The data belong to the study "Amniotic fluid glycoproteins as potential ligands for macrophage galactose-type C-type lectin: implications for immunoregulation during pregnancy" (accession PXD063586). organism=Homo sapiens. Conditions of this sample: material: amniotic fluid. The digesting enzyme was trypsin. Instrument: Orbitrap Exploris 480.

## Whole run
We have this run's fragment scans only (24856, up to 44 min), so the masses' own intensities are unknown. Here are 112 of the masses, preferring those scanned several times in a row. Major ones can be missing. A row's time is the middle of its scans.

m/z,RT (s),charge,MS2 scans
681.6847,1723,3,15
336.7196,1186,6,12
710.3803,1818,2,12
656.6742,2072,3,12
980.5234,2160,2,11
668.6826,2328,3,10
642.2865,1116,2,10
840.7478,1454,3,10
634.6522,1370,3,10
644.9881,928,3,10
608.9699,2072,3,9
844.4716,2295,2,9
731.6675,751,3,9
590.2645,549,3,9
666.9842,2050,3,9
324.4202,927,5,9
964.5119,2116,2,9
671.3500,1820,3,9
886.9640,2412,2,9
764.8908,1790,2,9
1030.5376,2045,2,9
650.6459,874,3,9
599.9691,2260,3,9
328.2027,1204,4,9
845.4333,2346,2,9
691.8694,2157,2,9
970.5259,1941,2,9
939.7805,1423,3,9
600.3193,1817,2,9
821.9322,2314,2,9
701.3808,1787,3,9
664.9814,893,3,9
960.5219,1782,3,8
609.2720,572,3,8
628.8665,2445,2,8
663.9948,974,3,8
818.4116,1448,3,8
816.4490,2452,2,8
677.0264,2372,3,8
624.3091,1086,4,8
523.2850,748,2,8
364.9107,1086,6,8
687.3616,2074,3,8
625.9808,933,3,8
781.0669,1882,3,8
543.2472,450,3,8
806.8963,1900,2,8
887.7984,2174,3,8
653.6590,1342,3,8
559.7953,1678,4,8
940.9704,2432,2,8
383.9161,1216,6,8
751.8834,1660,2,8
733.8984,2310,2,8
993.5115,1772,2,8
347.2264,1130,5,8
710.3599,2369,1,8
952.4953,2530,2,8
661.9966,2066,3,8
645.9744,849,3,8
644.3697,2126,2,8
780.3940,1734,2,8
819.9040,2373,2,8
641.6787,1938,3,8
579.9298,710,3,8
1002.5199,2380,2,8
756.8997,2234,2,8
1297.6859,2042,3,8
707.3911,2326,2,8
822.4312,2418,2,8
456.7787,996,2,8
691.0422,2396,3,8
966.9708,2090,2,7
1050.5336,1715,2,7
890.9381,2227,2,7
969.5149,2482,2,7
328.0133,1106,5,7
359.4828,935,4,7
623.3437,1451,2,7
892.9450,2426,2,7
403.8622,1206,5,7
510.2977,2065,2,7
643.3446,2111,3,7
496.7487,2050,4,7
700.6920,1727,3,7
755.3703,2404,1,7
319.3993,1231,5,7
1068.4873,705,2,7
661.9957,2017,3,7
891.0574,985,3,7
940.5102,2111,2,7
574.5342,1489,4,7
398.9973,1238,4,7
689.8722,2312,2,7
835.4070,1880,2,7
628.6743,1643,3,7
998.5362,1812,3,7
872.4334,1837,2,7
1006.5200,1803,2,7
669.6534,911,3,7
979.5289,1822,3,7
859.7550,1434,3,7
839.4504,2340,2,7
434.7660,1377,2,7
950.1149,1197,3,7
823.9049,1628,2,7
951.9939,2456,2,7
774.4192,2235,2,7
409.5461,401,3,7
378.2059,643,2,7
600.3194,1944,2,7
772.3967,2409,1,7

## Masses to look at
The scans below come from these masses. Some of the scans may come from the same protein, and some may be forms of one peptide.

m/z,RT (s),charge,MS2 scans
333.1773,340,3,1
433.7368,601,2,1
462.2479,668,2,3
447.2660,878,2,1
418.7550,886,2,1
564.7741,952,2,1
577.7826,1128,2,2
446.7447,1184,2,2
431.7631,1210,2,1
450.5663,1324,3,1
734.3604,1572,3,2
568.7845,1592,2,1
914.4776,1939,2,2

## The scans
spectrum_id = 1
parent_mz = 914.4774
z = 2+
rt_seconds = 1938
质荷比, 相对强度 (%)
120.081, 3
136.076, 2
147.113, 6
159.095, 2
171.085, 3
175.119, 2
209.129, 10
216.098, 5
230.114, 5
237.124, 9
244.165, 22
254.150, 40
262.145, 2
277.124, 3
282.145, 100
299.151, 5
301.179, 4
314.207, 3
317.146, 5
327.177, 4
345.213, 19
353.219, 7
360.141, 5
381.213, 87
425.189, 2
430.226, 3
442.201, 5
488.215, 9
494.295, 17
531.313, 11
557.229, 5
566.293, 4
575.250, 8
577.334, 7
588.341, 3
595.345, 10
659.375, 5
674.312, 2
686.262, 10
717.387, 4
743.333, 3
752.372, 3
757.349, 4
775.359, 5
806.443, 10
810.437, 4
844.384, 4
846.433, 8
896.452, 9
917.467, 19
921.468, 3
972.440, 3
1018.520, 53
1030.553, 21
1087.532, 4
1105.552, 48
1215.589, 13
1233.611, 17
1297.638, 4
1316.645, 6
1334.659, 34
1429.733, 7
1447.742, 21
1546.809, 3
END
Marked peaks: 147.113 = y1, 244.165 = y2, 345.213 = y3, 531.313 = y5, 659.375 = y6, 806.443 = y7, 921.468 = y8, 1018.520 = y9, 1105.552 = y10, 1233.611 = y11, 1334.659 = y12, 1447.742 = y13, 1546.809 = y14, 282.145 = b3, 381.213 = b4, 494.295 = b5, 595.345 = b6, 810.437 = b8, 1297.638 = b12, 1087.532 = y10-H2O, 1316.645 = y12-H2O, 1429.733 = y13-H2O, 577.334 = b6-H2O, 254.150 = a3, 353.219 = a4, 216.098 = int QS, 230.114 = int TQ, 314.207 = int VLT, 317.146 = int TQS, 488.215 = int PDFQ, 575.250 = int PDFQS, 674.312 = int PDFQSV, 120.081 = imm. F
Call: GE(-18.01)IVLTQSPDFQSVTPK
Chance of being right: 85%

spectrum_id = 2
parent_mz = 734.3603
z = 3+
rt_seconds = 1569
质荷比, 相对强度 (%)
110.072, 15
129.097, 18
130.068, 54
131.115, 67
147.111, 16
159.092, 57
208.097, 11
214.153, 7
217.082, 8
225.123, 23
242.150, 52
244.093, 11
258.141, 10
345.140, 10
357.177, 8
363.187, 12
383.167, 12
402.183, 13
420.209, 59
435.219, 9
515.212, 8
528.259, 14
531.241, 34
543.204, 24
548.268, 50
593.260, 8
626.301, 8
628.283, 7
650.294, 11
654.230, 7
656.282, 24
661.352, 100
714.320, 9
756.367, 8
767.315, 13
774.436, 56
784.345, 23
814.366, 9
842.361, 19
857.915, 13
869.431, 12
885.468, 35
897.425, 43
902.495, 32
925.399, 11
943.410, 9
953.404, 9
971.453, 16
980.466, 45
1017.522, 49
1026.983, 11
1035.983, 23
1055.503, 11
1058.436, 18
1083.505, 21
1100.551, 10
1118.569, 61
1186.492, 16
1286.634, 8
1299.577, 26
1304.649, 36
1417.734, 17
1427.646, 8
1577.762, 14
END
Marked peaks: 147.111 = y1, 363.187 = y3, 420.209 = y4, 548.268 = y5, 661.352 = y6, 774.436 = y7, 902.495 = y8, 1017.522 = y9, 1118.569 = y10, 1304.649 = y11, 1417.734 = y12, 1577.762 = y13, 857.915 = y14++, 980.466 = y17++, 242.150 = b2, 784.345 = b7, 897.425 = b8, 1083.505 = b9, 1299.577 = b11, 650.294 = b11++, 1427.646 = b12, 714.320 = b12++, 130.068 = y2-NH3++, 531.241 = y5-NH3, 885.468 = y8-NH3, 1100.551 = y10-H2O, 1286.634 = y11-H2O, 971.453 = y17-H2O++, 1035.983 = y18-NH3++, 225.123 = b2-NH3, 767.315 = b7-NH3, 214.153 = a2, 869.431 = a8, 1055.503 = a9, 217.082 = int TD, 244.093 = int DQ, 345.140 = int TDQ, 357.177 = int DQL, 383.167 = int SGTH, 110.072 = imm. H, 159.092 = imm. W
Call: LQSGTHC(+57.02)LWTDQLLQGSEK
Chance of being right: 99%

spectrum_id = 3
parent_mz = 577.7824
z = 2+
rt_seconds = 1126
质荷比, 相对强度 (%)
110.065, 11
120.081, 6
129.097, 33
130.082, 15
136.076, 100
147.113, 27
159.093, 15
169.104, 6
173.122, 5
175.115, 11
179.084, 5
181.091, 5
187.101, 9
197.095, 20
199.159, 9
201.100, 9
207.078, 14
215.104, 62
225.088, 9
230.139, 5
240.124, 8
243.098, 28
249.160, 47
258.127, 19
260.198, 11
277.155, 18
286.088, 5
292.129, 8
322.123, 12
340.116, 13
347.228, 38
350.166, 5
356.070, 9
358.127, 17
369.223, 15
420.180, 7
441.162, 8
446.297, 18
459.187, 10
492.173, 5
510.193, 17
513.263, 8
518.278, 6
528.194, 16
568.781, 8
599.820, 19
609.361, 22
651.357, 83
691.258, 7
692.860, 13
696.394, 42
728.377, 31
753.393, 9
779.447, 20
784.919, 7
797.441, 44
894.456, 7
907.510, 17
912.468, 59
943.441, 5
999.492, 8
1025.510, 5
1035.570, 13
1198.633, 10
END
Marked peaks: 147.113 = y1, 260.198 = y2, 347.228 = y3, 446.297 = y4, 609.361 = y5, 696.394 = y6, 797.441 = y7, 912.468 = y8, 999.492 = y9, 243.098 = b2, 358.127 = b3, 894.456 = y8-H2O, 225.088 = b2-H2O, 340.116 = b3-H2O, 441.162 = b4-H2O, 528.194 = b5-H2O, 691.258 = b6-H2O, 215.104 = a2, 568.781 = prec-H2O++, 136.076 = imm. Y
Call: (+26.02)-ESDTSYVSLK
Chance of being right: 85%

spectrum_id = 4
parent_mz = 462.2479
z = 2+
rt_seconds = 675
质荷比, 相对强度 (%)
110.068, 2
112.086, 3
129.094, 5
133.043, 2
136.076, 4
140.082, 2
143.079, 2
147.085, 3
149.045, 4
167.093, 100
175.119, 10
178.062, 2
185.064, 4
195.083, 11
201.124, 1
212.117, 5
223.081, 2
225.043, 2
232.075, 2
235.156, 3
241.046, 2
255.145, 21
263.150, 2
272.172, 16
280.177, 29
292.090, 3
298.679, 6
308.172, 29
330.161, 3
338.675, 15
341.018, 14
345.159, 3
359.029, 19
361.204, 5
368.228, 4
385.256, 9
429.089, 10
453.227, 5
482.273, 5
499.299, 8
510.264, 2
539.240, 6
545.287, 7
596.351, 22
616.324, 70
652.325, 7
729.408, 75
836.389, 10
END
Marked peaks: 175.119 = y1, 272.172 = y2, 385.256 = y3, 545.287 = y4, 616.324 = y5, 729.408 = y6, 308.172 = b2, 539.240 = b4, 652.325 = b5, 255.145 = y2-NH3, 368.228 = y3-NH3, 167.093 = a1, 280.177 = a2, 232.075 = int AC(+57.02), 345.159 = int LAC(+57.02), 112.086 = imm. R-NH3, 133.043 = imm. C(cam)
Call: H(+57.02)LAC(+57.02)LPR
Chance of being right: 60%
Next best: (+57.02)-HLAC(+57.02)LPR 25%
These differ only in where the modification sits.

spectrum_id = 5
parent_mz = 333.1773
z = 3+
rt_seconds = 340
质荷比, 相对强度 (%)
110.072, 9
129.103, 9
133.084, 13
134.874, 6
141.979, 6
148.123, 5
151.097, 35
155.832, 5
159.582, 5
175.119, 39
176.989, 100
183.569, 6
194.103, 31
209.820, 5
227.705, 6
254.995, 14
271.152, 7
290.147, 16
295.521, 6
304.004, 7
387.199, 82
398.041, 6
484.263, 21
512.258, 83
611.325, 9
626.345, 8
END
Marked peaks: 175.119 = y1, 290.147 = y2, 387.199 = y3, 194.103 = y3++, 271.152 = b2, 512.258 = b5, 611.325 = b6, 484.263 = a5
Call: NRPSGVPDR
Chance of being right: 99%

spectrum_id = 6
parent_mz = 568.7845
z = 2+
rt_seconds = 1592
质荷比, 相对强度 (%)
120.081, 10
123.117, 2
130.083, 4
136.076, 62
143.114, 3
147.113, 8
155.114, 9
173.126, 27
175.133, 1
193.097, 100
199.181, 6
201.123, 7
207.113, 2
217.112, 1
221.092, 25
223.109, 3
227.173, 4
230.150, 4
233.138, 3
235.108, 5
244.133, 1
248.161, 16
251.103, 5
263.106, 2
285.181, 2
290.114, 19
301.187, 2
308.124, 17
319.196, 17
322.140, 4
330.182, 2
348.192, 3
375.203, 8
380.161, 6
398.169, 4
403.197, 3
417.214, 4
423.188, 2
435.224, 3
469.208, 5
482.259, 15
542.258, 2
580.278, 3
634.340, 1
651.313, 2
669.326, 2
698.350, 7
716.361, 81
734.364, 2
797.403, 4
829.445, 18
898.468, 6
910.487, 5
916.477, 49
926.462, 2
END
Marked peaks: 147.113 = y1, 248.161 = y2, 319.196 = y3, 482.259 = y4, 716.361 = y6, 829.445 = y7, 916.477 = y8, 221.092 = b2, 308.124 = b3, 230.150 = y2-H2O, 301.187 = y3-H2O, 698.350 = y6-H2O, 898.468 = y8-H2O, 290.114 = b3-H2O, 403.197 = b4-H2O, 193.097 = a2, 201.123 = int SI, 207.113 = int FS-CO, 223.109 = int YS-CO, 235.108 = int FS, 251.103 = int YS, 322.140 = int SYA, 330.182 = int SIF-H2O, 348.192 = int SIF, 380.161 = int FSY-H2O, 398.169 = int FSY, 423.188 = int SYAT, 435.224 = int SIFS, 469.208 = int FSYA, 120.081 = imm. F, 136.076 = imm. Y
Call: GYSIFSYATK
Chance of being right: 99%

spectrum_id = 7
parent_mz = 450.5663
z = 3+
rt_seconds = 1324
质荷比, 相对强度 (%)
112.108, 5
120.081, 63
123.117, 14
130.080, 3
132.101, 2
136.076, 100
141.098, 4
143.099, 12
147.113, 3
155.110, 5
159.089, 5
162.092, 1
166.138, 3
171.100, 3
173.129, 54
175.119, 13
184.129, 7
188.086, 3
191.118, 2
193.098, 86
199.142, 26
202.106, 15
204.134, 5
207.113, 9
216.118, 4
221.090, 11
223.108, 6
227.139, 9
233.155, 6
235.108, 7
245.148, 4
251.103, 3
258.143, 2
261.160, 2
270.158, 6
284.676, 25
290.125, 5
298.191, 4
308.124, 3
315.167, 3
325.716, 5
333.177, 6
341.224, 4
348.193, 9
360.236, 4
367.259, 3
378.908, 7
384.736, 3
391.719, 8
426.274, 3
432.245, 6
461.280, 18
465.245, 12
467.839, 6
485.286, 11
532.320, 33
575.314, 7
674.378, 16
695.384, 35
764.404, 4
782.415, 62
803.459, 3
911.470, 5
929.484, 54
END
Relative to scan 6, the neutral mass is about 213.12 Da heavier. Recurring here: scan 6's b2 and b3. Moved by the same mass: scan 6's y1 to 360.236 (y2 here), y2 to 461.280 (y3 here), y3 to 532.320 (y4 here), y4 to 695.384 (y5 here), y6 to 929.484 (y7 here).
Marked peaks: 175.119 = y1, 360.236 = y2, 461.280 = y3, 532.320 = y4, 695.384 = y5, 348.193 = y5++, 782.415 = y6, 929.484 = y7, 465.245 = y7++, 221.090 = b2, 308.124 = b3, 764.404 = y6-H2O, 911.470 = y7-H2O, 193.098 = a2, 207.113 = int FS-CO, 223.108 = int YS-CO, 235.108 = int FS, 251.103 = int YS, 261.160 = int IF, 120.081 = imm. F, 136.076 = imm. Y
Call: GYSIFSYATK(+57.02)R
Chance of being right: 90%

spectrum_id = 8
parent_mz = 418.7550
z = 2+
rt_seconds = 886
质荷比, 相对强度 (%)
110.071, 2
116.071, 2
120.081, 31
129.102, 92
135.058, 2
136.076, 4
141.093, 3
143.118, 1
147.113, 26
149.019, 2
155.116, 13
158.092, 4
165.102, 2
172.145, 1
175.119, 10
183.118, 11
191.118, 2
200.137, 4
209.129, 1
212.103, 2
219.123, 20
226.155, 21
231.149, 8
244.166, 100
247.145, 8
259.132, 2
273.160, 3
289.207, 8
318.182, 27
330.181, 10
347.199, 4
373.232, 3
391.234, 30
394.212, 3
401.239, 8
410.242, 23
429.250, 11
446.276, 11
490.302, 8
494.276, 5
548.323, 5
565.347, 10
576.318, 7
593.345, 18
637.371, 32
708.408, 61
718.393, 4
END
Marked peaks: 147.113 = y1, 244.166 = y2, 391.234 = y3, 490.302 = y4, 637.371 = y5, 708.408 = y6, 200.137 = b2, 446.276 = b4, 593.345 = b5, 129.102 = y1-H2O, 226.155 = y2-H2O, 330.181 = b3-NH3, 429.250 = b4-NH3, 576.318 = b5-NH3, 172.145 = a2, 565.347 = a5, 410.242 = prec-NH3++, 247.145 = int FV, 318.182 = int AFV, 394.212 = int FVF, 120.081 = imm. F
Call: KAFVFPK
Chance of being right: 99%

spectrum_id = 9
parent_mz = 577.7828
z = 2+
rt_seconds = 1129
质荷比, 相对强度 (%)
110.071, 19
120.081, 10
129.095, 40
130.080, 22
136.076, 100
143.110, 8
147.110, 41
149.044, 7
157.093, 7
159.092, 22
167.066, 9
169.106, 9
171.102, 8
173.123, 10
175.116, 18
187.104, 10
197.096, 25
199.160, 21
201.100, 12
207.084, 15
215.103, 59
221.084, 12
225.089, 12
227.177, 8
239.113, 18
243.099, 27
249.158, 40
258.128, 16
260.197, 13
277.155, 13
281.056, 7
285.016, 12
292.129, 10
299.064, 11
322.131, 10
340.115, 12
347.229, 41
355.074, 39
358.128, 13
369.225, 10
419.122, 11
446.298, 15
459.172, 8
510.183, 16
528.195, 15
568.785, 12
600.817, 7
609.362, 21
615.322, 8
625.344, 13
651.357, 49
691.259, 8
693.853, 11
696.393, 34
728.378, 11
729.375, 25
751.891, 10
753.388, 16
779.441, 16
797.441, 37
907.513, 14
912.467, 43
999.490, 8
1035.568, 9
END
Same precursor as scan 3 and at about the same time. Recurring here: that scan's b3, y2, y3, y4, y5, y6, y7 and y8.
Marked peaks: 260.197 = y2, 347.229 = y3, 446.298 = y4, 609.362 = y5, 696.393 = y6, 797.441 = y7, 912.467 = y8, 243.099 = b2, 358.128 = b3, 459.172 = b4, 225.089 = b2-H2O, 340.115 = b3-H2O, 528.195 = b5-H2O, 691.259 = b6-H2O, 215.103 = a2, 136.076 = imm. Y
Call: (+26.02)-ESDTSYVSLK
Chance of being right: 90%

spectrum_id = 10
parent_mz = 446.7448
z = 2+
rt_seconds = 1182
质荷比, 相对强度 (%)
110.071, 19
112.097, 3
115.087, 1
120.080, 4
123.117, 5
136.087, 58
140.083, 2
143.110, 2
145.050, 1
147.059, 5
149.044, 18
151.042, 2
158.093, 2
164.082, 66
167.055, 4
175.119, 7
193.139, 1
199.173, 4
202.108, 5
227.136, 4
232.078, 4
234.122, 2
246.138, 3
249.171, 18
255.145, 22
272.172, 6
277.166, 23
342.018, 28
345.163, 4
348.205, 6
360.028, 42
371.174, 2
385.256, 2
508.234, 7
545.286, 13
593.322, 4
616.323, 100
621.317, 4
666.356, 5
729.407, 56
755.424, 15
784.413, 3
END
Marked peaks: 175.119 = y1, 272.172 = y2, 385.256 = y3, 545.286 = y4, 616.323 = y5, 729.407 = y6, 164.082 = b1, 277.166 = b2, 348.205 = b3, 508.234 = b4, 621.317 = b5, 158.093 = y1-NH3, 255.145 = y2-NH3, 136.087 = a1, 249.171 = a2, 593.322 = a5, 371.174 = int C(+57.02)LP, 110.071 = imm. H
Call: (+26.02)-HLAC(+57.02)LPR
Chance of being right: 85%

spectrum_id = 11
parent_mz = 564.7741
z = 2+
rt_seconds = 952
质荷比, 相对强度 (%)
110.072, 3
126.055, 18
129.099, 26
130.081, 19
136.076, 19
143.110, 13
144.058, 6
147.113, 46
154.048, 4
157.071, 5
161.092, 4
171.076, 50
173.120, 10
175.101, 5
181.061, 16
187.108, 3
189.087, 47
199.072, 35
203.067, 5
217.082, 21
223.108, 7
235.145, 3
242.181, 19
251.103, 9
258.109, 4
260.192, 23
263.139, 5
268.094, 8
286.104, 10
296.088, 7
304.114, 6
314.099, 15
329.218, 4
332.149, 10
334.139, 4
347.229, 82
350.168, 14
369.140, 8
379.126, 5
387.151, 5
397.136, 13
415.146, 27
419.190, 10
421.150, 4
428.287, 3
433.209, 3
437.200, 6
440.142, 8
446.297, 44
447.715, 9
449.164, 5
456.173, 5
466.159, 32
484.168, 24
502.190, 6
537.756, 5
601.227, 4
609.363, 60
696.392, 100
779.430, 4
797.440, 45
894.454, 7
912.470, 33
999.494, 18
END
Compared with scan 3, this peptide measures about 26.02 Da lighter. Shared peaks include that scan's y1, y3, y4, y5, y6, y7, y8 and y9. Shifted by that mass: scan 3's b2 to 217.082.
Marked peaks: 147.113 = y1, 347.229 = y3, 446.297 = y4, 609.363 = y5, 696.392 = y6, 797.440 = y7, 912.470 = y8, 999.494 = y9, 217.082 = b2, 329.218 = y3-H2O, 428.287 = y4-H2O, 779.430 = y7-H2O, 894.454 = y8-H2O, 199.072 = b2-H2O, 314.099 = b3-H2O, 415.146 = b4-H2O, 189.087 = a2, 304.114 = a3, 187.108 = int VS, 203.067 = int SD, 223.108 = int SY-CO, 235.145 = int YV-CO, 251.103 = int SY, 263.139 = int YV, 350.168 = int SYV, 437.200 = int SYVS, 136.076 = imm. Y
Call: ESDTSYVSLK
Chance of being right: 99%

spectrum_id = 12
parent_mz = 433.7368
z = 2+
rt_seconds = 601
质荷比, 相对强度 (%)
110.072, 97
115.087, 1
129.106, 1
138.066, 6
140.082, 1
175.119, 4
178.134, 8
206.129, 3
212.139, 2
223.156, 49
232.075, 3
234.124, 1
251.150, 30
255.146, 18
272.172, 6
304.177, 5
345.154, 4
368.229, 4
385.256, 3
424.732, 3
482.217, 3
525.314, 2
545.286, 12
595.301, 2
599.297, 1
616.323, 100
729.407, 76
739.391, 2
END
Compared with scan 10, this peptide measures about 26.02 Da lighter. Recurring here: that scan's y1, y2, y3, y4, y5 and y6. Moved by the same mass: that scan's b2 to 251.150, b4 to 482.217, b5 to 595.301.
Marked peaks: 175.119 = y1, 272.172 = y2, 385.256 = y3, 545.286 = y4, 616.323 = y5, 729.407 = y6, 251.150 = b2, 482.217 = b4, 595.301 = b5, 255.146 = y2-NH3, 368.229 = y3-NH3, 599.297 = y5-NH3, 304.177 = b3-H2O, 223.156 = a2, 424.732 = prec-H2O++, 232.075 = int AC(+57.02), 110.072 = imm. H
Call: HLAC(+57.02)LPR
Chance of being right: 99%

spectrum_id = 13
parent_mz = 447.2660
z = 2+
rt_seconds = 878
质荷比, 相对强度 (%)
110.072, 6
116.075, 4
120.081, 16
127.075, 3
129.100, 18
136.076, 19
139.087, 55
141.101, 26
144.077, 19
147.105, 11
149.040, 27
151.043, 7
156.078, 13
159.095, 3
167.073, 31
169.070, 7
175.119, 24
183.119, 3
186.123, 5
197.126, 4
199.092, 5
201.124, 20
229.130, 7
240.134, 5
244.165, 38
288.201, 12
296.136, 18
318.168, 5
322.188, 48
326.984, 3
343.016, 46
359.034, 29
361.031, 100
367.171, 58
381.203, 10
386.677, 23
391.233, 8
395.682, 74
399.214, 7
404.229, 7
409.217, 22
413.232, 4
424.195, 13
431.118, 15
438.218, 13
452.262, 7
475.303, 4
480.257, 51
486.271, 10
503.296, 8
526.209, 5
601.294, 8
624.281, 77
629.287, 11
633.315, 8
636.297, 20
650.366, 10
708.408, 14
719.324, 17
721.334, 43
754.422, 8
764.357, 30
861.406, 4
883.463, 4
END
Marked peaks: -
Call: no confident match

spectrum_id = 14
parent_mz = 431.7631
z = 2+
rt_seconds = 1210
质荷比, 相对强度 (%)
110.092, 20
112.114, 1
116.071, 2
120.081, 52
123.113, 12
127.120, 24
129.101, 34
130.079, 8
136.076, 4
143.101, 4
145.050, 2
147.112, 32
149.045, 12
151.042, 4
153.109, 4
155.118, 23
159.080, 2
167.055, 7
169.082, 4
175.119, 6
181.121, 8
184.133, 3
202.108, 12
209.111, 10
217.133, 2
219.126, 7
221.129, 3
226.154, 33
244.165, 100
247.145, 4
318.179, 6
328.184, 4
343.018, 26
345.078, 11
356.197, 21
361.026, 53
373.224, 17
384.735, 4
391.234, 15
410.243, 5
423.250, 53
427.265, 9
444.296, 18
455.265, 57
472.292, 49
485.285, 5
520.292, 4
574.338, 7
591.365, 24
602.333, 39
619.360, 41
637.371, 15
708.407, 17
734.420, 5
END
Compared with scan 8, the neutral mass is about 26.02 Da heavier. Recurring here: that scan's y1, y2, y3, y5 and y6. Moved by the same mass: scan 8's b2 to 226.154, b4 to 472.292, b5 to 619.360.
Marked peaks: 147.112 = y1, 244.165 = y2, 391.234 = y3, 637.371 = y5, 708.407 = y6, 155.118 = b1, 226.154 = b2, 373.224 = b3, 472.292 = b4, 619.360 = b5, 129.101 = y1-H2O, 356.197 = b3-NH3, 455.265 = b4-NH3, 602.333 = b5-NH3, 444.296 = a4, 591.365 = a5, 423.250 = prec-NH3++, 247.145 = int FV, 318.179 = int AFV, 120.081 = imm. F
Call: (+26.02)-KAFVFPK
Chance of being right: 90%

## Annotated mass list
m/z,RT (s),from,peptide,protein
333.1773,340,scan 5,NRPSGVPDR,IGLV1-40 (or a close relative)
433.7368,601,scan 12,HLAC(+57.02)LPR,TIMP1
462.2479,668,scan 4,H(+57.02)LAC(+57.02)LPR (site uncertain),TIMP1
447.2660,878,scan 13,no label,-
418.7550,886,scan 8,KAFVFPK,CRP
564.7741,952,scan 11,ESDTSYVSLK,CRP
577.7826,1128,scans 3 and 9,(+26.02)-ESDTSYVSLK,CRP
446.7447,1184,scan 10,(+26.02)-HLAC(+57.02)LPR,TIMP1
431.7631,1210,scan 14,(+26.02)-KAFVFPK,CRP
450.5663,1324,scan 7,GYSIFSYATK(+57.02)R,CRP
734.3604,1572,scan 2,LQSGTHC(+57.02)LWTDQLLQGSEK,TIMP1
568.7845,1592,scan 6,GYSIFSYATK,CRP
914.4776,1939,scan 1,GE(-18.01)IVLTQSPDFQSVTPK,IGKV6D-21 (or a close relative)

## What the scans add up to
- Scans 2, 4, 10 and 12: 2 peptides of Metalloproteinase inhibitor 1 (TIMP1, P01033). These scans cover residues 162-180 and 186-192 of its 207 residues.
- Scans 3, 6, 7, 8, 9, 11 and 14: 4 peptides of C-reactive protein (CRP, P02741). These scans cover residues 25-41 and 66-76 of its 224 residues.